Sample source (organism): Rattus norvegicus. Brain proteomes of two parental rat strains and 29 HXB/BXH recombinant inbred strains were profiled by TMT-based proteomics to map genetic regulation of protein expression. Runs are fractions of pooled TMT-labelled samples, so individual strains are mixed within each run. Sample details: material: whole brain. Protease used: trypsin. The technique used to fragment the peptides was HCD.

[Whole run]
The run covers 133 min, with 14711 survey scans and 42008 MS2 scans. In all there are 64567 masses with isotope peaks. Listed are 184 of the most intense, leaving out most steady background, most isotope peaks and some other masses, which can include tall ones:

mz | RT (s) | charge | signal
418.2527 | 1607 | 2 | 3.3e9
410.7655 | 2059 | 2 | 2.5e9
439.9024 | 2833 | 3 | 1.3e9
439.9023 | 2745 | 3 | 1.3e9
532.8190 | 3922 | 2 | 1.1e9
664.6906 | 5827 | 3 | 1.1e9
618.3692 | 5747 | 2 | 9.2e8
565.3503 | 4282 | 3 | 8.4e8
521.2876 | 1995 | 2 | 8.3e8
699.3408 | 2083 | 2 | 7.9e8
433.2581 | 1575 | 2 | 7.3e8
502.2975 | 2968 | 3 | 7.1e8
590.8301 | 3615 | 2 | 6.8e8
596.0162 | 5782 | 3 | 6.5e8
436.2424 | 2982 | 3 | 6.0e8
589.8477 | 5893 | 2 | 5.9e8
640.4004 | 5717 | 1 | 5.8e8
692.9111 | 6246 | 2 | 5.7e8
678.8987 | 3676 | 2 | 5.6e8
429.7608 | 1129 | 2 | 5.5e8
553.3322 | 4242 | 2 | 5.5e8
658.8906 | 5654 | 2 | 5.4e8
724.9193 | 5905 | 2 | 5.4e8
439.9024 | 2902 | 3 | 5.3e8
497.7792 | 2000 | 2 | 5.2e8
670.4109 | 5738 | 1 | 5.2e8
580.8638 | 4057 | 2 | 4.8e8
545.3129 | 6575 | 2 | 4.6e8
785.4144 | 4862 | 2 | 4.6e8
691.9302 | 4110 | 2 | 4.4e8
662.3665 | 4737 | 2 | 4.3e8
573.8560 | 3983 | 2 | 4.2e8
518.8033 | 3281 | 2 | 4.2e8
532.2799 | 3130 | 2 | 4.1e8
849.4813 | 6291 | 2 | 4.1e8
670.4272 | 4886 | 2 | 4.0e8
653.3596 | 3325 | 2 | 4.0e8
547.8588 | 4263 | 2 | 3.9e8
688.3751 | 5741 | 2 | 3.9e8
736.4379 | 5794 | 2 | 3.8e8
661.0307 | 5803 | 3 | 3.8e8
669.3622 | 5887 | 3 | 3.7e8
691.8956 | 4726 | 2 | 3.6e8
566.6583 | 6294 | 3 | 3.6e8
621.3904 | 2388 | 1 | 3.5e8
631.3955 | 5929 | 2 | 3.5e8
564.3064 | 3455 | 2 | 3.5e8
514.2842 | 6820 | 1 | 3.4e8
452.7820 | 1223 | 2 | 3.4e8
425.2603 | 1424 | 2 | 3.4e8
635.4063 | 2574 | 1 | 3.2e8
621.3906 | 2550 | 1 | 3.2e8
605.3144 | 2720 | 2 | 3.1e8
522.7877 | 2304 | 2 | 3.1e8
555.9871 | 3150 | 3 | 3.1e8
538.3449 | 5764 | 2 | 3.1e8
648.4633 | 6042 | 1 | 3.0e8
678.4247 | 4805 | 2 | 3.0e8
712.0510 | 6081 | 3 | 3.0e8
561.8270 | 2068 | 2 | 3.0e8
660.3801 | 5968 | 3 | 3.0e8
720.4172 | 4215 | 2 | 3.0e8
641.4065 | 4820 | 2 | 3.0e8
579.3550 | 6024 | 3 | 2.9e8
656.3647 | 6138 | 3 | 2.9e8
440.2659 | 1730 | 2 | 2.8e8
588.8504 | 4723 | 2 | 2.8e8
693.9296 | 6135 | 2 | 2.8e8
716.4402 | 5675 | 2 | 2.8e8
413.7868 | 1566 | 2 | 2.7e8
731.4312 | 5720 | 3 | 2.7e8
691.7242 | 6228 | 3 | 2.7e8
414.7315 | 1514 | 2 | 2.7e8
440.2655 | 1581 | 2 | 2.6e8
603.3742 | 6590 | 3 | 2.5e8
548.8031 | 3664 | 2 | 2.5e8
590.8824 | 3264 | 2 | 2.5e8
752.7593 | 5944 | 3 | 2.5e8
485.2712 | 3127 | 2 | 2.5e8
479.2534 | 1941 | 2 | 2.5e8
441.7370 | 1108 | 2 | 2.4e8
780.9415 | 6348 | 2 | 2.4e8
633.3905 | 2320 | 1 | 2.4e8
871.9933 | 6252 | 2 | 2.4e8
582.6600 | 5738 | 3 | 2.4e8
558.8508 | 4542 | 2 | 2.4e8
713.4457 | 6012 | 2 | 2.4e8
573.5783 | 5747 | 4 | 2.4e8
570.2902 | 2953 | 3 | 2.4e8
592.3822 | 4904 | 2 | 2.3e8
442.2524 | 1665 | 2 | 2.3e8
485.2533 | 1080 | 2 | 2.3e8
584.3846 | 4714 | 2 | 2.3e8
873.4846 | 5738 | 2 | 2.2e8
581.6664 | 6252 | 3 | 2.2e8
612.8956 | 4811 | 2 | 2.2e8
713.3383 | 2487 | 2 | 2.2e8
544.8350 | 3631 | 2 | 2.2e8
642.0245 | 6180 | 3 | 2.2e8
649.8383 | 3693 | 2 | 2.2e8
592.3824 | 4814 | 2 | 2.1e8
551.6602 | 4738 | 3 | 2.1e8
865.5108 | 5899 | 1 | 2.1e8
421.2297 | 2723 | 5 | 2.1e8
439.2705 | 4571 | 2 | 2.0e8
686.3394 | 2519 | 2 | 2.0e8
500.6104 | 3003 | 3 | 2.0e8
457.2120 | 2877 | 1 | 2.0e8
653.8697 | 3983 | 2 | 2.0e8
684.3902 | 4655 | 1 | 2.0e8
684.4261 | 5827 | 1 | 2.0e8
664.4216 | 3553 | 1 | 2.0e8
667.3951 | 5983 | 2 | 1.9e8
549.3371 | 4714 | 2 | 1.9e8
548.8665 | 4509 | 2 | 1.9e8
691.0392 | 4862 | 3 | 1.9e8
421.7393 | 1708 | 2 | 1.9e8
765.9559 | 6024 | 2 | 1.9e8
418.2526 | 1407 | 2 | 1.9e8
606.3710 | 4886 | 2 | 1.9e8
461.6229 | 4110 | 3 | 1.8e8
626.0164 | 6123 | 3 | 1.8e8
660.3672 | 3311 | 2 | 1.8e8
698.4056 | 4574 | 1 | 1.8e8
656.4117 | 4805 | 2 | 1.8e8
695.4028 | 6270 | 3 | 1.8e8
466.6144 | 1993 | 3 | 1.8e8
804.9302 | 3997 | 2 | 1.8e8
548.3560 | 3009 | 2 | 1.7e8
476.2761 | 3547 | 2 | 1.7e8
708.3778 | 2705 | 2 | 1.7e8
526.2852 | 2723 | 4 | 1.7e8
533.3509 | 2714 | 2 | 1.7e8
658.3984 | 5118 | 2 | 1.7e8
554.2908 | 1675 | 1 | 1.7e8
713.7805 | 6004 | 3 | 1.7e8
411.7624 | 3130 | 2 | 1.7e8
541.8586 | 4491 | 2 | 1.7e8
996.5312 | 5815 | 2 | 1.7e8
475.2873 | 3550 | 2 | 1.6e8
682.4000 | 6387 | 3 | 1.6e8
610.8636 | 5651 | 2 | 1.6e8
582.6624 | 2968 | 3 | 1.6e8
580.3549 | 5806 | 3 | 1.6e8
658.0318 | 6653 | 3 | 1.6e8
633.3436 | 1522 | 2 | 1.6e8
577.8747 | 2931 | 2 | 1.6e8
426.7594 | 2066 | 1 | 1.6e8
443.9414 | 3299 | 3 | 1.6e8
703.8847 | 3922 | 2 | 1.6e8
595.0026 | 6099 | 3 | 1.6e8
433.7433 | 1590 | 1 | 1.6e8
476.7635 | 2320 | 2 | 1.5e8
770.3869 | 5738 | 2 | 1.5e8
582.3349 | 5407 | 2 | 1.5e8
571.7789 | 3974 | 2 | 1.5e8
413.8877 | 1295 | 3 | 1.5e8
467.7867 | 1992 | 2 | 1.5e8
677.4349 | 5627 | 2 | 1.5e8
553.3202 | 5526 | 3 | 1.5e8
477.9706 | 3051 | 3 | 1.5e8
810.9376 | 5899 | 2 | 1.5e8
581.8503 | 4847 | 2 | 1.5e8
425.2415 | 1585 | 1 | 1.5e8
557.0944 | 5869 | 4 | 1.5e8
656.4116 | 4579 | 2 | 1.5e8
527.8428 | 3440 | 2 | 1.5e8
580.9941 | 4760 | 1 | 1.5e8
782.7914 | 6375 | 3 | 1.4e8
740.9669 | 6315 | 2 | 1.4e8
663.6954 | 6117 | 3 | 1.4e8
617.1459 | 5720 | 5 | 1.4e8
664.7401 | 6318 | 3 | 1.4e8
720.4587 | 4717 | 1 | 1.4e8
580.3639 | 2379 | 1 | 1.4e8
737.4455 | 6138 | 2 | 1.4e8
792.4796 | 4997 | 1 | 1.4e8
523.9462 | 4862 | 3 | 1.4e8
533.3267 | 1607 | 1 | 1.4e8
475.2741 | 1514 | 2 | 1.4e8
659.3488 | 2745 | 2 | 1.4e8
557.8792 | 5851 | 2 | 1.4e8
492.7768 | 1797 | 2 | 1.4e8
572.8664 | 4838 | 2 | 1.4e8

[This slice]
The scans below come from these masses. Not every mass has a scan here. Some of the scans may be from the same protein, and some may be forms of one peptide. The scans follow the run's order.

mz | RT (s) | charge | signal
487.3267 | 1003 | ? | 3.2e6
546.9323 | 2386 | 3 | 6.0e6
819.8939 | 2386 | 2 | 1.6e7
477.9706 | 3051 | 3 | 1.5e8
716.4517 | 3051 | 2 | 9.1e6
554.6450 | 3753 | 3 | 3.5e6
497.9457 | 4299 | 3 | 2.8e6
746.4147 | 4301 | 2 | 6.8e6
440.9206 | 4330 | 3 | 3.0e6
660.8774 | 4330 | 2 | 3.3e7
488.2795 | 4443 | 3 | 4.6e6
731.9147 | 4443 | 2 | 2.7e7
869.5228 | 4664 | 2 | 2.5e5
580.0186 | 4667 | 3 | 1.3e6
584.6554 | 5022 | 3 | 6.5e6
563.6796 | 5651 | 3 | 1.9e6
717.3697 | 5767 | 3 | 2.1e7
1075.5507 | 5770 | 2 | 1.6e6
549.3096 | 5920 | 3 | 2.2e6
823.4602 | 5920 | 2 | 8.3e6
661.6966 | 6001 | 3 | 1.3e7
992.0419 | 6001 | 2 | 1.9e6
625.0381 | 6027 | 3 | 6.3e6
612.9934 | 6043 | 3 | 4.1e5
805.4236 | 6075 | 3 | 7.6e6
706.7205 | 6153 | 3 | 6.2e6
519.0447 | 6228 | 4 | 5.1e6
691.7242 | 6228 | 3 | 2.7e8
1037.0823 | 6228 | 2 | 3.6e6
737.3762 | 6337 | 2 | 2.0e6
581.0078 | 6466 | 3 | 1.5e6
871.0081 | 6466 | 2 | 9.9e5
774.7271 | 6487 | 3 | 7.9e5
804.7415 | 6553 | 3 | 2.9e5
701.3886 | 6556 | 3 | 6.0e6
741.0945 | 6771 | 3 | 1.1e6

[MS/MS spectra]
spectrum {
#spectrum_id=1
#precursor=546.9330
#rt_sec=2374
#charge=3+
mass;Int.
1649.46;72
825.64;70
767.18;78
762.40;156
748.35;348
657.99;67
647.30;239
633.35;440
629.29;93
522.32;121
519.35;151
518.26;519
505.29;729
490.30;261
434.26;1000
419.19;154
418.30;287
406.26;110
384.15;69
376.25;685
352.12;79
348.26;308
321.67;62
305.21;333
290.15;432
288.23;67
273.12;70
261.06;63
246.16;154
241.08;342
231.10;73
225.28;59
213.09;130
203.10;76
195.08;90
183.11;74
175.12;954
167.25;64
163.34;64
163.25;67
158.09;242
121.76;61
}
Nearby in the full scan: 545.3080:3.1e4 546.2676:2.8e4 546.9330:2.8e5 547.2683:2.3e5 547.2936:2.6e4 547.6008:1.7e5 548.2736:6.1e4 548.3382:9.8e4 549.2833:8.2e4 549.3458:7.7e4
Fragment annotation:
- y1 +R, 175.12
- y2 +D, 290.15
- y3 +E, 419.19
- y4 +V, 518.26
- y5 +E, 647.30
- y6 +T, 748.35
- b1 +[TMTpro]-A, 376.25
- b2 +E, 505.29
- b3 +Q, 633.35
- b4 +E, 762.40
- y1-NH3, 158.09
- y2-NH3, 273.12
- y5-H2O, 629.29
- a1, 348.26
- ET-CO internal, 203.10
- ET-H2O internal, 213.09
- ET internal, 231.10
- intact tag, 305.21
Top candidate: [TMTpro]-AEQEETEVEDR
Confidence: 99%
Protein: Phosphatidylinositol 5-phosphate 4-kinase type-2 beta (Pip4k2b, O88377)

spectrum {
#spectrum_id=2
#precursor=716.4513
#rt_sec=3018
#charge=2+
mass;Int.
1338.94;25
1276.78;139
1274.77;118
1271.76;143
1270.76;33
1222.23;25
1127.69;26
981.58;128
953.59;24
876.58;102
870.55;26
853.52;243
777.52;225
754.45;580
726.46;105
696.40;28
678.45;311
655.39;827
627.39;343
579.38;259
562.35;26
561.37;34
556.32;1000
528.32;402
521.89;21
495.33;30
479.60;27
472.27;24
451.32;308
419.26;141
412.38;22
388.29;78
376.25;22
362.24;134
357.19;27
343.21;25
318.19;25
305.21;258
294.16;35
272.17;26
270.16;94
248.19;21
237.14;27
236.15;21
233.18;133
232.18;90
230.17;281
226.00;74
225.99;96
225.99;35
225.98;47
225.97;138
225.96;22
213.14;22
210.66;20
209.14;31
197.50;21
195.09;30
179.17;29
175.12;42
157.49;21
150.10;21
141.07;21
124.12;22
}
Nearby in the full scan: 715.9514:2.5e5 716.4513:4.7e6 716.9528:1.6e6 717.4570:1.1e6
Fragment annotation:
- y1 +K[TMTpro], 451.32
- y2 +Q, 579.38
- y3 +V, 678.45
- y4 +V, 777.52
- y5 +V, 876.58
- b1 +[TMTpro]-G, 362.24
- b2 +G, 419.26
- b3 +H, 556.32
- b4 +V, 655.39
- b5 +V, 754.45
- b6 +V, 853.52
- b7 +Q, 981.58
- y2-H2O, 561.37
- y2-NH3, 562.35
- a3, 528.32
- a4, 627.39
- a5, 726.46
- a7, 953.59
- GH internal, 195.09
- HV-CO internal, 209.14
- HV internal, 237.14
- GHV internal, 294.16
- intact tag, 305.21
Top candidate: [TMTpro]-GGHVVVQK[TMTpro]
Confidence: 99%
Protein: Vesicular glutamate transporter 1 (Slc17a7, Q62634)

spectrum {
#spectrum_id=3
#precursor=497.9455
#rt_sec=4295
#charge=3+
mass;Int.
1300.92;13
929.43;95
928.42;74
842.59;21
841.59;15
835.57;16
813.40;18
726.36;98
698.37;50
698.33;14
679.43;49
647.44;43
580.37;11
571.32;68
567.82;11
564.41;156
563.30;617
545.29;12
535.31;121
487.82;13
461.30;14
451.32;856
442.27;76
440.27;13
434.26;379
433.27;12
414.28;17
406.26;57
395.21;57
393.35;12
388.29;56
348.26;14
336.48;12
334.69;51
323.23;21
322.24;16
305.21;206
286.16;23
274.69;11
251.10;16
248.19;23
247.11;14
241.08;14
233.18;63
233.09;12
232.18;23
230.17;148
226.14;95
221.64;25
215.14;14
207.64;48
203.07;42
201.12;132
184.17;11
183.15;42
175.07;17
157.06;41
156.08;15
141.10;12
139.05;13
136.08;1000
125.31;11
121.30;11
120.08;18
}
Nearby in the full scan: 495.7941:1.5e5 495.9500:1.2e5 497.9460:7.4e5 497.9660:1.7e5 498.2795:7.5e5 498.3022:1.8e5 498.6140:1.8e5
Fragment annotation:
- y1 +K[TMTpro], 451.32
- y2 +L, 564.41
- y3 +D, 679.43
- b1 +[TMTpro]-E, 434.26
- b2 +E, 563.30
- b3 +Y, 726.36
- b4 +S, 813.40
- b5 +D, 928.42
- b2-H2O, 545.29
- a1, 406.26
- a2, 535.31
- a3, 698.37
- SD-CO internal, 175.07
- SD internal, 203.07
- YS-H2O internal, 233.09
- YS internal, 251.10
- imm. Y, 136.08
- intact tag, 305.21
Top candidate: [TMTpro]-EEYSDLK[TMTpro]
Confidence: 98%
Protein: Attractin (Atrn, Q99J86)

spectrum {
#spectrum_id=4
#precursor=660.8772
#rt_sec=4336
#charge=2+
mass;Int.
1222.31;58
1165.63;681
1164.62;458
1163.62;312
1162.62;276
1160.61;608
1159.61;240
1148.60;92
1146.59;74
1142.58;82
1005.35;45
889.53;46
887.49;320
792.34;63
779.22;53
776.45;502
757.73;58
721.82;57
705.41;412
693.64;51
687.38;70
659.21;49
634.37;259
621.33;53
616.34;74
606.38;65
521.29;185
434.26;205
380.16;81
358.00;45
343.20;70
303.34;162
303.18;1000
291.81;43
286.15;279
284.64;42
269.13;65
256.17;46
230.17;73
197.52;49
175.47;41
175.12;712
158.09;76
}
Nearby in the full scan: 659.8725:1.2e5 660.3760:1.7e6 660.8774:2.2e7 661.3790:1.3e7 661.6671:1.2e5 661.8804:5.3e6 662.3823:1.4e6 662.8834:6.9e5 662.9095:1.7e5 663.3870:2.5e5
Fragment annotation:
- y1 +R, 175.12
- y2 +Q, 303.18
- y5 +AIE, 616.34
- y6 +A, 687.38
- y8 +SL, 887.49
- b1 +[TMTpro]-E, 434.26
- b2 +S, 521.29
- b3 +L, 634.37
- b4 +A, 705.41
- b5 +A, 776.45
- b6 +I, 889.53
- y1-NH3, 158.09
- y2-NH3, 286.15
- a3, 606.38
- LAA internal, 256.17
- SLAA internal, 343.20
Top candidate: [TMTpro]-ESLAAIEQR
Confidence: 99%
Protein: Sodium channel protein type 2 subunit alpha (Scn2a, P04775) (or a close relative)

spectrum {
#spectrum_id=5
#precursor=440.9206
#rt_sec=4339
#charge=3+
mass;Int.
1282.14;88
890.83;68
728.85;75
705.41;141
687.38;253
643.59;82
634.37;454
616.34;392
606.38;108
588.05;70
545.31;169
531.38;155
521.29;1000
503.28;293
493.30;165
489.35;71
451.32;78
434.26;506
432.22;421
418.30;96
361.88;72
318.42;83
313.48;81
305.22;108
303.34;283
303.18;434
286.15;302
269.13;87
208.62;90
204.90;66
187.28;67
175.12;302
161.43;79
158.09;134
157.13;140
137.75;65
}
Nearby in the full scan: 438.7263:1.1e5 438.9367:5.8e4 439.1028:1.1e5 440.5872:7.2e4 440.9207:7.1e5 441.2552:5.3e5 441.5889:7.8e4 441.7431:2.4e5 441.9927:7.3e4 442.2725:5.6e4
Same neutral mass as scan 4, at another charge and at about the same time. Recurring here: scan 4's b1, b2, b3, b4, y1, y2, y5 and y6.
Fragment annotation:
- y1 +R, 175.12
- y2 +Q, 303.18
- y3 +E, 432.22
- y4 +I, 545.31
- y5 +A, 616.34
- y6 +A, 687.38
- b1 +[TMTpro]-E, 434.26
- b2 +S, 521.29
- b3 +L, 634.37
- b4 +A, 705.41
- y1-NH3, 158.09
- y2-NH3, 286.15
- b2-H2O, 503.28
- a2, 493.30
- a3, 606.38
- intact tag, 305.22
Top candidate: [TMTpro]-ESLAAIEQR
Confidence: 99%
Protein: Sodium channel protein type 2 subunit alpha (Scn2a, P04775) (or a close relative)

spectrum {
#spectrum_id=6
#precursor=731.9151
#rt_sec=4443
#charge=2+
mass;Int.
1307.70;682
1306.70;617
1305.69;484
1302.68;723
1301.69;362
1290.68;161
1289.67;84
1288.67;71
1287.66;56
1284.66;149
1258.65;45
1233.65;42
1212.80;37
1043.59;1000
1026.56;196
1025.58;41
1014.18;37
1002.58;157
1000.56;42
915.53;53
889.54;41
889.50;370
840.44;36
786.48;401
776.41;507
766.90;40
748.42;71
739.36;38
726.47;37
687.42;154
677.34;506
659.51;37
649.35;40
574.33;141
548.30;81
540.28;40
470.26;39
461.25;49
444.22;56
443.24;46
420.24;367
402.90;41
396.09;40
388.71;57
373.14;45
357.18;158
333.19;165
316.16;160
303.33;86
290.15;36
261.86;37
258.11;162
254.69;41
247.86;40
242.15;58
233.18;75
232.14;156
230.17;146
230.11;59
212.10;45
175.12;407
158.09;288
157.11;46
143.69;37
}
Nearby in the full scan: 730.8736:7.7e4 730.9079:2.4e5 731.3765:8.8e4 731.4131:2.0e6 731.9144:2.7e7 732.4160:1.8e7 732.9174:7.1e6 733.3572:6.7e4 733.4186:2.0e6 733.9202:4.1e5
Fragment annotation:
- y1 +R, 175.12
- y2 +G, 232.14
- y3 +T, 333.19
- y4 +Q, 461.25
- y5 +L, 574.33
- y6 +L, 687.42
- y7 +V, 786.48
- y8 +E, 915.53
- y9 +Q, 1043.59
- b1 +[TMTpro]-D, 420.24
- b2 +Q, 548.30
- b3 +E, 677.34
- b4 +V, 776.41
- b5 +L, 889.50
- b6 +L, 1002.58
- y1-H2O, 157.11
- y1-NH3, 158.09
- y3-NH3, 316.16
- y4-H2O, 443.24
- y4-NH3, 444.22
- y9-H2O, 1025.58
- y9-NH3, 1026.56
- a3, 649.35
- a4, 748.42
- QT-H2O internal, 212.10
- QT internal, 230.11
- LQ internal, 242.15
- QE internal, 258.11
- QEV internal, 357.18
- QEVL internal, 470.26
Top candidate: [TMTpro]-DQEVLLQTGR
Confidence: 99%
Protein: Rap1 GTPase-GDP dissociation stimulator 1 (Rap1gds1, A0A0G2K1D2)

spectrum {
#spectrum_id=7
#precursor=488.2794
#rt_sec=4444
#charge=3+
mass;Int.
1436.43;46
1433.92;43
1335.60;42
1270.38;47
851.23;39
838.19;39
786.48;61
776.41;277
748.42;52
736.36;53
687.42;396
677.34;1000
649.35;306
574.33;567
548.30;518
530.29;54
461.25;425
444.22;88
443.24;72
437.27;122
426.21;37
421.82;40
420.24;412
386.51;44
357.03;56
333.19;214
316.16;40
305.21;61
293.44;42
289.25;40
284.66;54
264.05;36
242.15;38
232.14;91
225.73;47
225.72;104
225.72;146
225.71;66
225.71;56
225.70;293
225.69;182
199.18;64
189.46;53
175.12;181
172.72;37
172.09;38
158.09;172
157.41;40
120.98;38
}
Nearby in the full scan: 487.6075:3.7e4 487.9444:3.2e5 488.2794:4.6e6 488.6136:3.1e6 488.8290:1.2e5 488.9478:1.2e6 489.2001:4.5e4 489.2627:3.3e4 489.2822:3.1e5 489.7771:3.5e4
Same neutral mass as scan 6, in a different charge state and at about the same time. Shared peaks include scan 6's b4, y1, y2, y3, y4, y5, y6 and y7.
Fragment annotation:
- y1 +R, 175.12
- y2 +G, 232.14
- y3 +T, 333.19
- y4 +Q, 461.25
- y5 +L, 574.33
- y6 +L, 687.42
- y7 +V, 786.48
- b1 +[TMTpro]-D, 420.24
- b2 +Q, 548.30
- b3 +E, 677.34
- b4 +V, 776.41
- y1-NH3, 158.09
- y3-NH3, 316.16
- y4-H2O, 443.24
- y4-NH3, 444.22
- b2-H2O, 530.29
- a3, 649.35
- a4, 748.42
- LQ internal, 242.15
- intact tag, 305.21
Top candidate: [TMTpro]-DQEVLLQTGR
Confidence: 99%
Protein: Rap1 GTPase-GDP dissociation stimulator 1 (Rap1gds1, A0A0G2K1D2)

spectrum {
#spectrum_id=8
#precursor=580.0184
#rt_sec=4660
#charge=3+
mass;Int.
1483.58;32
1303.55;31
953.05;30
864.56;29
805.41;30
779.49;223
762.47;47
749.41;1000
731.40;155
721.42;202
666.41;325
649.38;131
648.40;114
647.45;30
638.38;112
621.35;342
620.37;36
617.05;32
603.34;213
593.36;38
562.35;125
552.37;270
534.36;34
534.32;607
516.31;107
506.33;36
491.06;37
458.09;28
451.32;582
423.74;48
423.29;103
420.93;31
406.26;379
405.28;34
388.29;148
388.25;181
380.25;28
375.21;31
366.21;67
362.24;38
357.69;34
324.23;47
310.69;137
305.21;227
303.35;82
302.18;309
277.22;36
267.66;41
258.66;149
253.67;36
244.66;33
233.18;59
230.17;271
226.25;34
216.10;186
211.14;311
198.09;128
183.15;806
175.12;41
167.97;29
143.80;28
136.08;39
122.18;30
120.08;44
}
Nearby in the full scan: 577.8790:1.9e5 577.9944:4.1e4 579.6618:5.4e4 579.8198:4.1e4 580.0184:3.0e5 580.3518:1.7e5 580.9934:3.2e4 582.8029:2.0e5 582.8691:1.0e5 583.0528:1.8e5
Fragment annotation:
- y1 +K[TMTpro], 451.32
- y2 +T, 552.37
- y3 +N, 666.41
- y4 +L, 779.49
- b1 +[TMTpro]-T, 406.26
- b2 +Q, 534.32
- b3 +S, 621.35
- b4 +Q, 749.41
- y2-H2O, 534.36
- y3-H2O, 648.40
- y3-NH3, 649.38
- y4-NH3, 762.47
- b2-H2O, 516.31
- b3-H2O, 603.34
- b4-H2O, 731.40
- a2, 506.33
- a3, 593.36
- a4, 721.42
- PI-CO internal, 183.15
- QS-H2O internal, 198.09
- PI internal, 211.14
- QS internal, 216.10
- PIL internal, 324.23
- intact tag, 305.21
Top candidate: [TMTpro]-TQSQPILNTK[TMTpro]
Confidence: 99%
Protein: Potassium voltage-gated channel subfamily B member 1 (Kcnb1, P15387)

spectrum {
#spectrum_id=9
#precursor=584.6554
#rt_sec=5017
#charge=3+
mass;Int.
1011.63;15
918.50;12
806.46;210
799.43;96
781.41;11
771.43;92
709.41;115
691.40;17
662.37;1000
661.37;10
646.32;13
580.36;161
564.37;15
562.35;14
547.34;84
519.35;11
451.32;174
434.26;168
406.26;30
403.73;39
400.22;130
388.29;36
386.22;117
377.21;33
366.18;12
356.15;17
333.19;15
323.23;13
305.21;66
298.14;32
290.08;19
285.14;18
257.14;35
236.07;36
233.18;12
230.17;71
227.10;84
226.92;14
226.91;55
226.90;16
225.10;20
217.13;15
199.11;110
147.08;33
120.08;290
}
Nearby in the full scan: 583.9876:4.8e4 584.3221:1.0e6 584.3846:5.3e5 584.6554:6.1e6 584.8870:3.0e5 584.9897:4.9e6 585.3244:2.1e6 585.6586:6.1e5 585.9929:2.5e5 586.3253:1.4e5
Fragment annotation:
- y1 +K[TMTpro], 451.32
- y2 +E, 580.36
- y3 +E, 709.41
- y4 +P, 806.46
- y4++, 403.73
- b1 +[TMTpro]-E, 434.26
- b2 +L, 547.34
- b3 +D, 662.37
- b4 +H, 799.43
- b4++, 400.22
- y2-H2O, 562.35
- y3-H2O, 691.40
- b4-H2O, 781.41
- a1, 406.26
- a2, 519.35
- a4, 771.43
- PE-CO internal, 199.11
- PE internal, 227.10
- HF-CO internal, 257.14
- HF internal, 285.14
- PEE internal, 356.15
- LDH internal, 366.18
- imm. F, 120.08
- intact tag, 305.21
Top candidate: [TMTpro]-ELDHFPEEK[TMTpro]
Confidence: 99%
Protein: Ferrochelatase (Fech, A0A8I6GEM4)

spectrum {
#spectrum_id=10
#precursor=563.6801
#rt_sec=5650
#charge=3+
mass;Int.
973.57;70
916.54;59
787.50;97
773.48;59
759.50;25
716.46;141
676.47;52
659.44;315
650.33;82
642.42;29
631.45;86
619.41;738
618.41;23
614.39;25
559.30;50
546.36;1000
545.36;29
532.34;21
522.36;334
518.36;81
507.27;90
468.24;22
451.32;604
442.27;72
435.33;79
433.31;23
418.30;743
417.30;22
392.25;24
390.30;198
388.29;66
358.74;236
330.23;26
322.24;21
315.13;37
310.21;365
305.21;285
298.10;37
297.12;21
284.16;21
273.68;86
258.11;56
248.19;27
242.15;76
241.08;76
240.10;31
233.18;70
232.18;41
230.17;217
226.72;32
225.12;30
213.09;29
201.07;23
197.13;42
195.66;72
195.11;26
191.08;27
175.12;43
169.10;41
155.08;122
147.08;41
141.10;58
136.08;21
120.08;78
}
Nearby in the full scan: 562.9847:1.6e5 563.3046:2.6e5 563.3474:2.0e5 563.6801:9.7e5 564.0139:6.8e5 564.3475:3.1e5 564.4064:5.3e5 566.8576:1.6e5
Fragment annotation:
- y1 +K[TMTpro], 451.32
- y2 +A, 522.36
- y3 +P, 619.41
- y3++, 310.21
- y4 +P, 716.46
- y4++, 358.74
- y5 +G, 773.48
- b1 +[TMTpro]-I, 418.30
- b2 +Q, 546.36
- b3 +L, 659.44
- b4 +Q, 787.50
- b5 +E, 916.54
- b6 +G, 973.57
- y1-H2O, 433.31
- b3-NH3, 642.42
- a1, 390.30
- a2, 518.36
- a3, 631.45
- a4, 759.50
- PA-CO internal, 141.10
- GP internal, 155.08
- PA internal, 169.10
- PP internal, 195.11
- QE-H2O internal, 240.10
- QL internal, 242.15
- QE internal, 258.11
- QEG-H2O internal, 297.12
- QEG internal, 315.13
- intact tag, 305.21
Top candidate: [TMTpro]-IQLQEGPPAK[TMTpro]
Confidence: 99%
Protein: Oxysterol-binding protein (Osbpl6, D4A0F3)

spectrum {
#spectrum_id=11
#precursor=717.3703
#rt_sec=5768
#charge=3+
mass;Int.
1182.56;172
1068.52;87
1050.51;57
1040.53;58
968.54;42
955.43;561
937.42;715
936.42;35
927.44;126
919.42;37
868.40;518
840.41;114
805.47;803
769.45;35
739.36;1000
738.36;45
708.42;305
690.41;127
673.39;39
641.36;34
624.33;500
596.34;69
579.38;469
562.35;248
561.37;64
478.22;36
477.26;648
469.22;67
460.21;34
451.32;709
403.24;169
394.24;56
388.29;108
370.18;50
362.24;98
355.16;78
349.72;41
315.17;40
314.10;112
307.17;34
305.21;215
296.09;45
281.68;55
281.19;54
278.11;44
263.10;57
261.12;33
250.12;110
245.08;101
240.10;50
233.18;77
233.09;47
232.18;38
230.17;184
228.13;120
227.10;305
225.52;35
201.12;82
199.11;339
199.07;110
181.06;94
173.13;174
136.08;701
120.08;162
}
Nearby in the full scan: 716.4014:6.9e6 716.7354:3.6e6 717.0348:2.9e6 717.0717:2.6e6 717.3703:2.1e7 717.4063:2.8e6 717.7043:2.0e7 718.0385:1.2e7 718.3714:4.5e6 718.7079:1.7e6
Fragment annotation:
- y1 +K[TMTpro], 451.32
- y2 +Q, 579.38
- y3 +E, 708.42
- y4 +P, 805.47
- y4++, 403.24
- y5 +Y, 968.54
- b1 +[TMTpro]-G, 362.24
- b2 +D, 477.26
- b3 +F, 624.33
- b4 +D, 739.36
- b5 +E, 868.40
- b6 +S, 955.43
- b7 +L, 1068.52
- b8 +N, 1182.56
- y2-H2O, 561.37
- y2-NH3, 562.35
- y2-NH3++, 281.68
- y3-H2O, 690.41
- y4-H2O++, 394.24
- b6-H2O, 937.42
- b7-H2O, 1050.51
- a3, 596.34
- a5, 840.41
- a6, 927.44
- a7, 1040.53
- SL-CO internal, 173.13
- PE-CO internal, 199.11
- SL internal, 201.12
- PE internal, 227.10
- LN internal, 228.13
- DE internal, 245.08
- NY-CO internal, 250.12
- YP internal, 261.12
- DF internal, 263.10
- NY internal, 278.11
- SLN internal, 315.17
- PEQ internal, 355.16
- imm. F, 120.08
- imm. Y, 136.08
- intact tag, 305.21
Top candidate: [TMTpro]-GDFDESLNYPEQK[TMTpro]
Confidence: 99%
Protein: Vacuolar protein sorting-associated protein 29 (Vps29, B2RZ78)

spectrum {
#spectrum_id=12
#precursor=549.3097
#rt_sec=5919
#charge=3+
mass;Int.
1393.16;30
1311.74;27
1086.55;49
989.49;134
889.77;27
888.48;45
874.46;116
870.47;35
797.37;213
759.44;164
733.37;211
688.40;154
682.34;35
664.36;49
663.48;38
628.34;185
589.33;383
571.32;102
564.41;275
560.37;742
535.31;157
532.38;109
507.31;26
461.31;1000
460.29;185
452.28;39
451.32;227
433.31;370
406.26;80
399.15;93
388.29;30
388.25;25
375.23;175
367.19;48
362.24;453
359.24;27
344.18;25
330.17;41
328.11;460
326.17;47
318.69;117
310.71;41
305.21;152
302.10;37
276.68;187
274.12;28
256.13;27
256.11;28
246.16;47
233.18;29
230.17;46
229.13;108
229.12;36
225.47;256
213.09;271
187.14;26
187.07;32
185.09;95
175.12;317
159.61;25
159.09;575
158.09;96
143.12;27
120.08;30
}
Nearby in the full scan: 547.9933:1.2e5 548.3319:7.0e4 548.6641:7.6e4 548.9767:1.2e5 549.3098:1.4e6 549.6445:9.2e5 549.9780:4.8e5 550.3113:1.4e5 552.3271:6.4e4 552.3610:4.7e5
Fragment annotation:
- y1 +R, 175.12
- y2 +A, 246.16
- y3 +L, 359.24
- y4 +T, 460.29
- y5 +E, 589.33
- y6 +V, 688.40
- y7 +A, 759.44
- y8 +D, 874.46
- y9 +D, 989.49
- y10 +P, 1086.55
- b1 +[TMTpro]-G, 362.24
- b2 +V, 461.31
- b3 +V, 560.37
- y1-NH3, 158.09
- y2-NH3, 229.13
- y5-H2O, 571.32
- a2, 433.31
- a3, 532.38
- PD-CO internal, 185.09
- DA internal, 187.07
- PD internal, 213.09
- VE internal, 229.12
- DDA internal, 302.10
- ETL-H2O internal, 326.17
- PDD internal, 328.11
- VET internal, 330.17
- ETL internal, 344.18
- PDDA internal, 399.15
- intact tag, 305.21
Top candidate: [TMTpro]-GVVPDDAVETLAR
Confidence: 99%
Protein: Calpastatin (Cast, P27321)

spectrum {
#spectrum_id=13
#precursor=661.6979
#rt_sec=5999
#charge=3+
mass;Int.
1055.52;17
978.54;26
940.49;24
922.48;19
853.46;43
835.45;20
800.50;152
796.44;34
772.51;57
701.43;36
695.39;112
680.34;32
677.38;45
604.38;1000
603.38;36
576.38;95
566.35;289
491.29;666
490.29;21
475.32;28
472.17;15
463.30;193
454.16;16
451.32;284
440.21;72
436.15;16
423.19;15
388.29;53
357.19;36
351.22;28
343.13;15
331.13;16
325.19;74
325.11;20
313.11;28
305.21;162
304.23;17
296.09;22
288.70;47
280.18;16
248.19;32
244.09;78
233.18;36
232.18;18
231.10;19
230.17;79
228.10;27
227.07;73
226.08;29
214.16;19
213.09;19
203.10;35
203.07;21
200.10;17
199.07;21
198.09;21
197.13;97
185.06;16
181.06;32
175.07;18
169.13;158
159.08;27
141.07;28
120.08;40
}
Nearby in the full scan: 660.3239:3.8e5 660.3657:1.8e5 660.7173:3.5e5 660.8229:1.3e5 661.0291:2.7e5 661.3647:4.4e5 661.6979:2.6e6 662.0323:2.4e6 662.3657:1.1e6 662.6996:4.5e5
Fragment annotation:
- y1 +K[TMTpro], 451.32
- y2 +D, 566.35
- y3 +E, 695.39
- y4 +T, 796.44
- y5 +G, 853.46
- y6 +S, 940.49
- y7 +D, 1055.52
- b1 +[TMTpro]-W, 491.29
- b2 +L, 604.38
- b3 +P, 701.43
- b4 +V, 800.50
- y3-H2O, 677.38
- y5-H2O, 835.45
- y6-H2O, 922.48
- a1, 463.30
- a2, 576.38
- a4, 772.51
- GT-H2O internal, 141.07
- GT internal, 159.08
- PV-CO internal, 169.13
- DS-CO internal, 175.07
- DS-H2O internal, 185.06
- PV internal, 197.13
- DS internal, 203.07
- TE-CO internal, 203.10
- TE-H2O internal, 213.09
- TE internal, 231.10
- QD internal, 244.09
- QDS-H2O internal, 313.11
- PVQ internal, 325.19
- QDS internal, 331.13
- PVQD internal, 440.21
- intact tag, 305.21
Top candidate: [TMTpro]-WLPVQDSGTEDK[TMTpro]
Confidence: 99%
Protein: Signal peptidase complex subunit 1 (Spcs1, D3ZFK5)

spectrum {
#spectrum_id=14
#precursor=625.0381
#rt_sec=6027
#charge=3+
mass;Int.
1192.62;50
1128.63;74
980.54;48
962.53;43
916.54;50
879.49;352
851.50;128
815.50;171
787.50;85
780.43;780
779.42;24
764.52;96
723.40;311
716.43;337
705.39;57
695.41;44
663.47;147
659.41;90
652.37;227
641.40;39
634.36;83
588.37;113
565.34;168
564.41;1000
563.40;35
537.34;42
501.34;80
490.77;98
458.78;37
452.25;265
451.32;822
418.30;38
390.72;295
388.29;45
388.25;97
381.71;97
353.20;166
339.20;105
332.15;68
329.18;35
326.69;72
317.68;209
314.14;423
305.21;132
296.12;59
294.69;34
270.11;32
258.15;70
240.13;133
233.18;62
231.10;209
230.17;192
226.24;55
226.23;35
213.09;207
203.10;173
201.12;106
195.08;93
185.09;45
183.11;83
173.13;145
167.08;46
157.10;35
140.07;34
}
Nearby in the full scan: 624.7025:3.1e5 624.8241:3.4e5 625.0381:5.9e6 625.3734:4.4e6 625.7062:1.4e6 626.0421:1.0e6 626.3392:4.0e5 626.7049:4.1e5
Fragment annotation:
- y1 +K[TMTpro], 451.32
- y2 +L, 564.41
- y3 +V, 663.47
- y4 +T, 764.52
- b1 +[TMTpro]-M[Oxidation], 452.25
- b2 +L, 565.34
- b3 +S, 652.37
- b4 +A, 723.40
- b5 +G, 780.43
- b6 +V, 879.49
- b7 +T, 980.54
- b2-CH4SO, 501.34
- b3-CH4SO, 588.37
- b3-H2O, 634.36
- b4-CH4SO, 659.41
- b4-H2O, 705.39
- b5-CH4SO, 716.43
- b6-CH4SO, 815.50
- b7-CH4SO, 916.54
- b7-H2O, 962.53
- b9-H2O, 1192.62
- a2, 537.34
- a4, 695.41
- a6, 851.50
- GV internal, 157.10
- LS-CO internal, 173.13
- LS-H2O internal, 183.11
- LS internal, 201.12
- TE-CO internal, 203.10
- TE-H2O internal, 213.09
- TE internal, 231.10
- GVT-H2O internal, 240.13
- GVT internal, 258.15
- TET-H2O internal, 314.14
- LSAG internal, 329.18
- TET internal, 332.15
- intact tag, 305.21
Top candidate: [TMTpro]-M[Oxidation]LSAGVTETVLK[TMTpro]
Confidence: 99%
Protein: Rap1 GTPase-GDP dissociation stimulator 1 (Rap1gds1, A0A0G2K1D2)

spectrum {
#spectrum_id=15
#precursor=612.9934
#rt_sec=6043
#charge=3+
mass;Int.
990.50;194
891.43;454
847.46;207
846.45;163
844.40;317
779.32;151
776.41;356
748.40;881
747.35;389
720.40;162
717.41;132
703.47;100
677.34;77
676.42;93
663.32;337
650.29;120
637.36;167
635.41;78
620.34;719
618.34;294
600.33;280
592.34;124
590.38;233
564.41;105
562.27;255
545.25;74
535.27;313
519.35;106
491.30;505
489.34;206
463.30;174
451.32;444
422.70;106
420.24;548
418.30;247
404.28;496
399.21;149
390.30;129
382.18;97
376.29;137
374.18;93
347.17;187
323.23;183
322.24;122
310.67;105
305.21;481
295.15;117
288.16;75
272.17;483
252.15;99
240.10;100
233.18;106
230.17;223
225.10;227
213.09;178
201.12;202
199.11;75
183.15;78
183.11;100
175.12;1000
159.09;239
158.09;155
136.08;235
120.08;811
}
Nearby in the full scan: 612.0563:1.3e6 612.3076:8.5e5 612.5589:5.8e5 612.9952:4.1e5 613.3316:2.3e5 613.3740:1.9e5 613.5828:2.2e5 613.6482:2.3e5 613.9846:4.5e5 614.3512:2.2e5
Fragment annotation:
- y1 +R, 175.12
- y3 +SH, 399.21
- y4 +Y, 562.27
- y5 +T, 663.32
- y6 +L, 776.41
- y7 +D, 891.43
- y8 +V, 990.50
- b1 +[TMTpro]-W, 491.30
- b2 +E, 620.34
- b3 +Q, 748.40
- b4 +V, 847.46
- y1-NH3, 158.09
- y2-NH3, 295.15
- y3-NH3, 382.18
- y4-NH3, 545.25
- a1, 463.30
- a2, 592.34
- a3, 720.40
- SH internal, 225.10
- imm. Y, 136.08
- imm. W, 159.09
- intact tag, 305.21
Top candidate: [TMTpro]-WEQVVDLTYSHR
Confidence: 99%
Protein: E3 ubiquitin-protein ligase HECTD3 (Hectd3, F1LVZ9)

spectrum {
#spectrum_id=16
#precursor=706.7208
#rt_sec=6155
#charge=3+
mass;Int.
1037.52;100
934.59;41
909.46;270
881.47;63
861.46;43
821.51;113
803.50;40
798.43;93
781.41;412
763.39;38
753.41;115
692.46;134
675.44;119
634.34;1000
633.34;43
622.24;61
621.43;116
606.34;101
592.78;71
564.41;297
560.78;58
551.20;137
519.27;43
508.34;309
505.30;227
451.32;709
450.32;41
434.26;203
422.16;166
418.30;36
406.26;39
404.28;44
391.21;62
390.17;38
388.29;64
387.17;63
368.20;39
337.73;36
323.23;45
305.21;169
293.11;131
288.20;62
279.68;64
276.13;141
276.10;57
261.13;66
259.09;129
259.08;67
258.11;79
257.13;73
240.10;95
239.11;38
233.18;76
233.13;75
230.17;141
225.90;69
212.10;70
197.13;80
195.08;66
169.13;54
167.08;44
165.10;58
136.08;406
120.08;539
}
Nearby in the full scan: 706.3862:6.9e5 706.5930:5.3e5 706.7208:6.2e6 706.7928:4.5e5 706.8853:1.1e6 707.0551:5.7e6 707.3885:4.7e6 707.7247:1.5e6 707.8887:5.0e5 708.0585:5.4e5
Fragment annotation:
- y1 +K[TMTpro], 451.32
- y2 +L, 564.41
- y3 +Q, 692.46
- y4 +E, 821.51
- y5 +L, 934.59
- b1 +[TMTpro]-E, 434.26
- b2 +A, 505.30
- b3 +E, 634.34
- b4 +F, 781.41
- b5 +Q, 909.46
- b6 +Q, 1037.52
- y3-NH3, 675.44
- y4-H2O, 803.50
- y10-H2O++, 798.43
- b4-H2O, 763.39
- a1, 406.26
- a3, 606.34
- a4, 753.41
- a5, 881.47
- M[Oxidation]L-CO internal, 233.13
- EQ-H2O internal, 240.10
- QQ internal, 257.13
- EQ internal, 258.11
- M[Oxidation]L internal, 261.13
- QM[Oxidation] internal, 276.10
- FQ internal, 276.13
- M[Oxidation]LE internal, 390.17
- imm. F, 120.08
- intact tag, 305.21
Top candidate: [TMTpro]-EAEFQQM[Oxidation]LEQLK[TMTpro]
Confidence: 99%
Protein: Sodium channel protein type 2 subunit alpha (Scn2a, P04775) (or a close relative)

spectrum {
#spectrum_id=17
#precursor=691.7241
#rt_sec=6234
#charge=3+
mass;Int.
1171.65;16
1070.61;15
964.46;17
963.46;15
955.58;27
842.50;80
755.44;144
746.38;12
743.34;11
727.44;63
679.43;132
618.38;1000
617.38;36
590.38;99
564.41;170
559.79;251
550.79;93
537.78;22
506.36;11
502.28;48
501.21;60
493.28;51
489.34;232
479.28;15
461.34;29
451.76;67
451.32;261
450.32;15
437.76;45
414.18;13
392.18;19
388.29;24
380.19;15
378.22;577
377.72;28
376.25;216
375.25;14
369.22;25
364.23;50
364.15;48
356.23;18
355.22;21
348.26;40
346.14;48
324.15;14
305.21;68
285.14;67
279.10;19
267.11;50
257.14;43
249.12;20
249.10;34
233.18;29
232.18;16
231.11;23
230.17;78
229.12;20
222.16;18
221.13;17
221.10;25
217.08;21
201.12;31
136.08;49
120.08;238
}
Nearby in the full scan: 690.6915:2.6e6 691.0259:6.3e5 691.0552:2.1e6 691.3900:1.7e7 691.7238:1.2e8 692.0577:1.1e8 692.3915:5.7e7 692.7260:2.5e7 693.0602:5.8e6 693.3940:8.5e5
Fragment annotation:
- y1 +K[TMTpro], 451.32
- y2 +I, 564.41
- y3 +D, 679.43
- y4 +Y, 842.50
- y5 +L, 955.58
- y6 +D, 1070.61
- y7 +T, 1171.65
- b1 +[TMTpro]-A, 376.25
- b2 +L, 489.34
- b3 +E, 618.38
- b4 +H, 755.44
- b4++, 378.22
- b5++ +F, 451.76
- b6++ +T, 502.28
- b7++ +D, 559.79
- b4-H2O++, 369.22
- b6-H2O++, 493.28
- b7-H2O++, 550.79
- b10-H2O++, 746.38
- a1, 348.26
- a2, 461.34
- a3, 590.38
- a4, 727.44
- DL-CO internal, 201.12
- TD internal, 217.08
- FT-CO internal, 221.13
- DL internal, 229.12
- FT-H2O internal, 231.11
- EH-H2O internal, 249.10
- FT internal, 249.12
- HF-CO internal, 257.14
- EH internal, 267.11
- YD internal, 279.10
- HF internal, 285.14
- FTD-H2O internal, 346.14
- FTD internal, 364.15
- LEH internal, 380.19
- DLY internal, 392.18
- EHF internal, 414.18
- HFTD internal, 501.21
- imm. F, 120.08
- imm. Y, 136.08
- intact tag, 305.21
Top candidate: [TMTpro]-ALEHFTDLYDIK[TMTpro]
Confidence: 99%
Protein: Clathrin heavy chain 1 (Cltc, P11442)

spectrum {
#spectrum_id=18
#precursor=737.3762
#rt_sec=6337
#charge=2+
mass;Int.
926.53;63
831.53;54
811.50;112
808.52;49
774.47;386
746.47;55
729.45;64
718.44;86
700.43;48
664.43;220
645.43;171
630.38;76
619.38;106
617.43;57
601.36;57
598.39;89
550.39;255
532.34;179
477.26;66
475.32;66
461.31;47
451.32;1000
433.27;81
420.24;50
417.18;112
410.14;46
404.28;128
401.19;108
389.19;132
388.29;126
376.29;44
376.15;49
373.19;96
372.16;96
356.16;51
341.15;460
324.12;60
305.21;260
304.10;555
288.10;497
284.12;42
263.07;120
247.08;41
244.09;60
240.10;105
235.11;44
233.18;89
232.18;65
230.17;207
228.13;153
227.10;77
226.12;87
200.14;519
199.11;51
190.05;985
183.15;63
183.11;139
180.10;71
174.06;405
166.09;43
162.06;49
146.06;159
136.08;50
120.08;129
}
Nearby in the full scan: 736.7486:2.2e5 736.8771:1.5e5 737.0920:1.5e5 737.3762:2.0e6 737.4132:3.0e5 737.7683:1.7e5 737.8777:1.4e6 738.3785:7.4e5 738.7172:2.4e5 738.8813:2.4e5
Fragment annotation:
- y1 +K[TMTpro], 451.32
- y2 +V, 550.39
- y3 +N, 664.43
- y4 +F, 811.50
- y5 +D, 926.53
- b1 +[Acetyl]-M, 174.06
- b2 +N, 288.10
- b3 +I, 401.19
- a1, 146.06
- a3, 373.19
- IM[Oxidation]D internal, 376.15
- M[Oxidation]DF internal, 410.14
- imm. F, 120.08
- intact tag, 305.21
Top candidate: [Acetyl]-MNIM[Oxidation]DFNVK[TMTpro]
Confidence: 80%
Competing matches: [Acetyl]-M[Oxidation]NIMDFNVK[TMTpro], probability 15%
Same sequence; the site is what is uncertain.
Protein: Endophilin-B1 (Sh3glb1, Q6AYE2)

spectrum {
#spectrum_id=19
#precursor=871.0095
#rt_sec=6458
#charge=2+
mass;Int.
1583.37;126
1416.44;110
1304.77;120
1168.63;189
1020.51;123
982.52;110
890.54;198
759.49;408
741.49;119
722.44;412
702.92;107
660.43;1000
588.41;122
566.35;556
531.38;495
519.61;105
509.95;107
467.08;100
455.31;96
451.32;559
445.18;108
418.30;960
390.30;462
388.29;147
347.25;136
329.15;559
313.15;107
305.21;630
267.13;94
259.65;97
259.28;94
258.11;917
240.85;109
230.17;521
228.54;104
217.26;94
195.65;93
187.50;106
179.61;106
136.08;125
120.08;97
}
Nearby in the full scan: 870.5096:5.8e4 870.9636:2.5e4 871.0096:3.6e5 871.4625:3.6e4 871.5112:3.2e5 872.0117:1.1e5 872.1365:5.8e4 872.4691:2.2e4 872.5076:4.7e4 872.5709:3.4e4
Fragment annotation:
- y1 +K[TMTpro], 451.32
- y2 +D, 566.35
- y4 +GV, 722.44
- y6 +ME, 982.52
- b1 +[TMTpro]-L, 418.30
- b2 +L, 531.38
- b3 +E, 660.43
- b4 +V, 759.49
- b5 +M, 890.54
- b4-H2O, 741.49
- a1, 390.30
- intact tag, 305.21
Top candidate: [TMTpro]-LLEVMEGVDK[TMTpro]
Confidence: 99%
Protein: E3 ubiquitin-protein ligase HECTD3 (Hectd3, F1LVZ9)

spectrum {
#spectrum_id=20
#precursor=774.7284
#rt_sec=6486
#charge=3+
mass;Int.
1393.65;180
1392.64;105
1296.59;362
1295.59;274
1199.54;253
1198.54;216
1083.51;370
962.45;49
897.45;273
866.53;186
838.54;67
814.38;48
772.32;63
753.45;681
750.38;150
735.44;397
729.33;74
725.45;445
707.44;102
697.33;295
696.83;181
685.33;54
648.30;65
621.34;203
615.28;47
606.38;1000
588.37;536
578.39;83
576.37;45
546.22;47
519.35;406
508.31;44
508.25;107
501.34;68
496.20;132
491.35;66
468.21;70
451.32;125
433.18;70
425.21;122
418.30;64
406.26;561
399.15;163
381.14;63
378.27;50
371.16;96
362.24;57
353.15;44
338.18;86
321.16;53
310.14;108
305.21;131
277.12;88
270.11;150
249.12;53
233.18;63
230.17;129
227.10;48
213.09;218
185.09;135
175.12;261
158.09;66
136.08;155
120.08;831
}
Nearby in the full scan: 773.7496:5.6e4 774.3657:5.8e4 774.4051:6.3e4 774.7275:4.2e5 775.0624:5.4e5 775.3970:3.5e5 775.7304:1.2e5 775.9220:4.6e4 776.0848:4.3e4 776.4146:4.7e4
Fragment annotation:
- y1 +R, 175.12
- y2 +Y, 338.18
- y3 +S, 425.21
- y5 +LM[Oxidation], 685.33
- y6 +E, 814.38
- b1 +[TMTpro]-T, 406.26
- b2 +I, 519.35
- b3 +S, 606.38
- b4 +F, 753.45
- b5 +I, 866.53
- y1-NH3, 158.09
- y2-NH3, 321.16
- y4-CH4SO, 508.25
- y5-CH4SO, 621.34
- y6-CH4SO, 750.38
- y7-CH4SO, 897.45
- y9-CH4SO, 1083.51
- y10-CH4SO, 1198.54
- y11-CH4SO, 1295.59
- y12-CH4SO, 1392.64
- b2-H2O, 501.34
- b3-H2O, 588.37
- b4-H2O, 735.44
- a1, 378.27
- a2, 491.35
- a3, 578.39
- a4, 725.45
- a5, 838.54
- PD-CO internal, 185.09
- PD internal, 213.09
- EF-CO internal, 249.12
- PDG internal, 270.11
- EF internal, 277.12
- PPD internal, 310.14
- PDGE internal, 399.15
- PPDGE internal, 496.20
- PDGEF internal, 546.22
- imm. F, 120.08
- imm. Y, 136.08
- intact tag, 305.21
- y10-CH4SO isotope, 1199.54
- y11-CH4SO isotope, 1296.59
Top candidate: [TMTpro]-TISFIPPDGEFELM[Oxidation]SYR
Confidence: 99%
Protein: AP-1 complex subunit mu-1 (Ap1m1, Q32Q06)

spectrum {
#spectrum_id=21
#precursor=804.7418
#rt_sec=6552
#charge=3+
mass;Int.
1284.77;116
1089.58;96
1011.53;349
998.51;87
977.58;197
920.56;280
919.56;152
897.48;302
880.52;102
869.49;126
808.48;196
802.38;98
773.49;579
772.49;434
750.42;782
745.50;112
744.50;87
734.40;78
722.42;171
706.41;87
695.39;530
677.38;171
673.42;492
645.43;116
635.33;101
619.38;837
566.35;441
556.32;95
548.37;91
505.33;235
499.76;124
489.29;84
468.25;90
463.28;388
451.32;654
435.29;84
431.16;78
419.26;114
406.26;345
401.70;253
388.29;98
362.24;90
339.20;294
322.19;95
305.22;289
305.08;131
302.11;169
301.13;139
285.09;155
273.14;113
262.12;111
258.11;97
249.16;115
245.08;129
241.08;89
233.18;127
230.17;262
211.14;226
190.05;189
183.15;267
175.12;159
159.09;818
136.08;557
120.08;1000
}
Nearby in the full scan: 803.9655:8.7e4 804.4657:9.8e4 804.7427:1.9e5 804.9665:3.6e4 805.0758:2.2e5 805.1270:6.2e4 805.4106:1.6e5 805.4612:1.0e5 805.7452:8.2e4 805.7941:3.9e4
Fragment annotation:
- y1 +K[TMTpro], 451.32
- y2 +D, 566.35
- y3 +E, 695.39
- y4 +I, 808.48
- b1 +[TMTpro]-T, 406.26
- b2 +V, 505.33
- b3 +N, 619.38
- b4 +M, 750.42
- b5 +F, 897.48
- b6 +N, 1011.53
- y3-H2O, 677.38
- a4, 722.42
- a5, 869.49
- DE internal, 245.08
- FN internal, 262.12
- NW-CO internal, 273.14
- NW internal, 301.13
- WD internal, 302.11
- WDE internal, 431.16
- imm. F, 120.08
- imm. Y, 136.08
- imm. W, 159.09
- intact tag, 305.22
Top candidate: [TMTpro]-TVNMFNWDEYIEDK[TMTpro]
Confidence: 99%
Protein: Sodium channel protein type 2 subunit alpha (Scn2a, P04775)

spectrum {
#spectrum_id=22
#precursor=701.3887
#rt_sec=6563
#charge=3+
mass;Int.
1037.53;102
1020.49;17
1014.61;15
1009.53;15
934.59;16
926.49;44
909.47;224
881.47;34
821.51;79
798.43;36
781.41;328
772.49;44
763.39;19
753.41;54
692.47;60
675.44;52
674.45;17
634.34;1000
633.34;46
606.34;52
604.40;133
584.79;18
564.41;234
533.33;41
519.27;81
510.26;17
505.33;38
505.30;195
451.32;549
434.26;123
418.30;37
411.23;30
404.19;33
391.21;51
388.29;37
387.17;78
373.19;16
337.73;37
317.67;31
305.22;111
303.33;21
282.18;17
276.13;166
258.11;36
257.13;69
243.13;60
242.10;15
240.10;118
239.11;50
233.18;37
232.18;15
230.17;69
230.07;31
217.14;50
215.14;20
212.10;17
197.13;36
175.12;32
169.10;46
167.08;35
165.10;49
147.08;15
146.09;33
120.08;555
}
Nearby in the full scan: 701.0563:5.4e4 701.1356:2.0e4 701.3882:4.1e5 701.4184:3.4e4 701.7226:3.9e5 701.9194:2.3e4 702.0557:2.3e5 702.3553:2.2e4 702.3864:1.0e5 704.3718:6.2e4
Relative to scan 16, this peptide measures about 16.00 Da lighter. The peaks in common include that scan's b4, b5, b6, y1, y2, y3, y4 and y5.
Fragment annotation:
- y1 +K[TMTpro], 451.32
- y2 +L, 564.41
- y3 +Q, 692.47
- y4 +E, 821.51
- y5 +L, 934.59
- b1 +[TMTpro]-E, 434.26
- b2 +A, 505.30
- b3 +E, 634.34
- b4 +F, 781.41
- b5 +Q, 909.47
- b6 +Q, 1037.53
- y3-H2O, 674.45
- y3-NH3, 675.44
- b4-H2O, 763.39
- b6-NH3, 1020.49
- a3, 606.34
- a4, 753.41
- a5, 881.47
- a6, 1009.53
- LE-CO internal, 215.14
- EQ-H2O internal, 240.10
- LE internal, 243.13
- QQ internal, 257.13
- EQ internal, 258.11
- FQ internal, 276.13
- QML internal, 373.19
- FQQ internal, 404.19
- imm. F, 120.08
- intact tag, 305.22
Top candidate: [TMTpro]-EAEFQQMLEQLK[TMTpro]
Confidence: 99%
Protein: Sodium channel protein type 2 subunit alpha (Scn2a, P04775) (or a close relative)

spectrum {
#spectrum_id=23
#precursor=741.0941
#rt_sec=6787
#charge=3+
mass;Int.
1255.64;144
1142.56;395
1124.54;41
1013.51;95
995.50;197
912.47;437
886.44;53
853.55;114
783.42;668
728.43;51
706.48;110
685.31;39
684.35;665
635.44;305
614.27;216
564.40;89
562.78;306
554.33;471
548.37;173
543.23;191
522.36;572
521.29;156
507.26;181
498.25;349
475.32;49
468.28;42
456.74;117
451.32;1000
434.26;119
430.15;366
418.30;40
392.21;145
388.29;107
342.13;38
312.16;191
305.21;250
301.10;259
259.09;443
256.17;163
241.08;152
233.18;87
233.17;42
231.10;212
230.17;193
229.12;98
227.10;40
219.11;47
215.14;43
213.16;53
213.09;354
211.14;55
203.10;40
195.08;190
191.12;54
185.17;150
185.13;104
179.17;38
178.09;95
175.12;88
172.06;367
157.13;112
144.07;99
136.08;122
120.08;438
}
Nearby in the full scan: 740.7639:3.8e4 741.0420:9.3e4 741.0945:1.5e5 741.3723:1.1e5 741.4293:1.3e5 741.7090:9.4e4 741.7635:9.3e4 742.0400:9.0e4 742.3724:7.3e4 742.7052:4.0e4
Fragment annotation:
- y1 +K[TMTpro], 451.32
- y2 +A, 522.36
- y3 +L, 635.44
- y4 +A, 706.48
- y5 +F, 853.55
- b1 +[TMTpro]-E, 434.26
- b2 +S, 521.29
- b3 +Y, 684.35
- b4 +V, 783.42
- b5 +E, 912.47
- b6 +T, 1013.51
- b7 +E, 1142.56
- b8 +L, 1255.64
- b6-H2O, 995.50
- b7-H2O, 1124.54
- AL-CO internal, 157.13
- AL internal, 185.13
- FA-CO internal, 191.12
- ET-CO internal, 203.10
- ET-H2O internal, 213.09
- FA internal, 219.11
- VE internal, 229.12
- ET internal, 231.10
- ALA internal, 256.17
- imm. F, 120.08
- imm. Y, 136.08
- intact tag, 305.21
Top candidate: [TMTpro]-ESYVETELIFALAK[TMTpro]
Confidence: 99%
Protein: Clathrin heavy chain 1 (Cltc, P11442)

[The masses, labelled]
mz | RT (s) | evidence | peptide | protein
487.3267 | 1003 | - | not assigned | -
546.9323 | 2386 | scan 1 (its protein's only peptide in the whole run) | [TMTpro]-AEQEETEVEDR | Pip4k2b (rests on one peptide)
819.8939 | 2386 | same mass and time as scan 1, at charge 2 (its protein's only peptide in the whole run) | [TMTpro]-AEQEETEVEDR | Pip4k2b (rests on one peptide)
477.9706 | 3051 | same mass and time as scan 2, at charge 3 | [TMTpro]-GGHVVVQK[TMTpro] | Slc17a7
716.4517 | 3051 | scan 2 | [TMTpro]-GGHVVVQK[TMTpro] | Slc17a7
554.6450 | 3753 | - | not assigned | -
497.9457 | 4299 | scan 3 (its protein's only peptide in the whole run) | [TMTpro]-EEYSDLK[TMTpro] | Atrn (rests on one peptide)
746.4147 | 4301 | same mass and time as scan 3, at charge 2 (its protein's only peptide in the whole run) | [TMTpro]-EEYSDLK[TMTpro] | Atrn (rests on one peptide)
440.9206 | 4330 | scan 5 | [TMTpro]-ESLAAIEQR | Scn2a (or a close relative)
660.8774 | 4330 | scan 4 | [TMTpro]-ESLAAIEQR | Scn2a (or a close relative)
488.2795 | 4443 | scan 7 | [TMTpro]-DQEVLLQTGR | Rap1gds1
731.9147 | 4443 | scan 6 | [TMTpro]-DQEVLLQTGR | Rap1gds1
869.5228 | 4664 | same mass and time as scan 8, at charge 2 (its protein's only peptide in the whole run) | [TMTpro]-TQSQPILNTK[TMTpro] | Kcnb1 (rests on one peptide)
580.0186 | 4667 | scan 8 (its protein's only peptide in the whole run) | [TMTpro]-TQSQPILNTK[TMTpro] | Kcnb1 (rests on one peptide)
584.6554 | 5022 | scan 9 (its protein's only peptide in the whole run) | [TMTpro]-ELDHFPEEK[TMTpro] | Fech (rests on one peptide)
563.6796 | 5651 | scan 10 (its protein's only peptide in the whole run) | [TMTpro]-IQLQEGPPAK[TMTpro] | Osbpl6 (rests on one peptide)
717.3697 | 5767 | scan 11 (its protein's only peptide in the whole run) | [TMTpro]-GDFDESLNYPEQK[TMTpro] | Vps29 (rests on one peptide)
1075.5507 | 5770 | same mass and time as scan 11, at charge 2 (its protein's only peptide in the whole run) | [TMTpro]-GDFDESLNYPEQK[TMTpro] | Vps29 (rests on one peptide)
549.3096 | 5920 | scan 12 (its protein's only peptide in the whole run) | [TMTpro]-GVVPDDAVETLAR | Cast (rests on one peptide)
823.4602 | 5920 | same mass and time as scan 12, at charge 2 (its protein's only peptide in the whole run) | [TMTpro]-GVVPDDAVETLAR | Cast (rests on one peptide)
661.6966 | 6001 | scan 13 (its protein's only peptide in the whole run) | [TMTpro]-WLPVQDSGTEDK[TMTpro] | Spcs1 (rests on one peptide)
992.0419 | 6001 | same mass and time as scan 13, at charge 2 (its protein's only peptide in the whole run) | [TMTpro]-WLPVQDSGTEDK[TMTpro] | Spcs1 (rests on one peptide)
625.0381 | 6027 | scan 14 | [TMTpro]-M[Oxidation]LSAGVTETVLK[TMTpro] | Rap1gds1
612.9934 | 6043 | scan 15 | [TMTpro]-WEQVVDLTYSHR | Hectd3
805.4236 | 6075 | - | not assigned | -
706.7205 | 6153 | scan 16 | [TMTpro]-EAEFQQM[Oxidation]LEQLK[TMTpro] | Scn2a (or a close relative)
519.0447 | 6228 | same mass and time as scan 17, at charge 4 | [TMTpro]-ALEHFTDLYDIK[TMTpro] | Cltc
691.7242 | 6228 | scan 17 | [TMTpro]-ALEHFTDLYDIK[TMTpro] | Cltc
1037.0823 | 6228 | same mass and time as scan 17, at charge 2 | [TMTpro]-ALEHFTDLYDIK[TMTpro] | Cltc
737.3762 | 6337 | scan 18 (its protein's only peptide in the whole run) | [Acetyl]-MNIM[Oxidation]DFNVK[TMTpro] (site uncertain) | Sh3glb1 (rests on one peptide)
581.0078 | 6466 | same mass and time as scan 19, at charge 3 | [TMTpro]-LLEVMEGVDK[TMTpro] | Hectd3
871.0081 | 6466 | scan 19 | [TMTpro]-LLEVMEGVDK[TMTpro] | Hectd3
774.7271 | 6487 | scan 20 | [TMTpro]-TISFIPPDGEFELM[Oxidation]SYR | Ap1m1
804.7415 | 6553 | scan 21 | [TMTpro]-TVNMFNWDEYIEDK[TMTpro] | Scn2a
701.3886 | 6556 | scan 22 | [TMTpro]-EAEFQQMLEQLK[TMTpro] | Scn2a (or a close relative)
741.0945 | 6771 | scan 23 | [TMTpro]-ESYVETELIFALAK[TMTpro] | Cltc

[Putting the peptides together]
- Scans 4, 5, 16, 21 and 22: 3 peptides of Sodium channel protein type 2 subunit alpha (Scn2a, P04775). These scans cover residues 20-28, 310-323 and 443-454 of its 2005 residues. 2 of the peptides could also come from a close relative.
- Scans 6, 7 and 14: 2 peptides of Rap1 GTPase-GDP dissociation stimulator 1 (Rap1gds1, A0A0G2K1D2). These scans cover residues 102-111 and 398-409 of its 607 residues.
- Scans 15 and 19: 2 peptides of E3 ubiquitin-protein ligase HECTD3 (Hectd3, F1LVZ9). These scans cover residues 178-189 and 648-657 of its 861 residues.
- Scans 17 and 23: 2 peptides of Clathrin heavy chain 1 (Cltc, P11442). These scans cover residues 626-637 and 1166-1179 of its 1675 residues.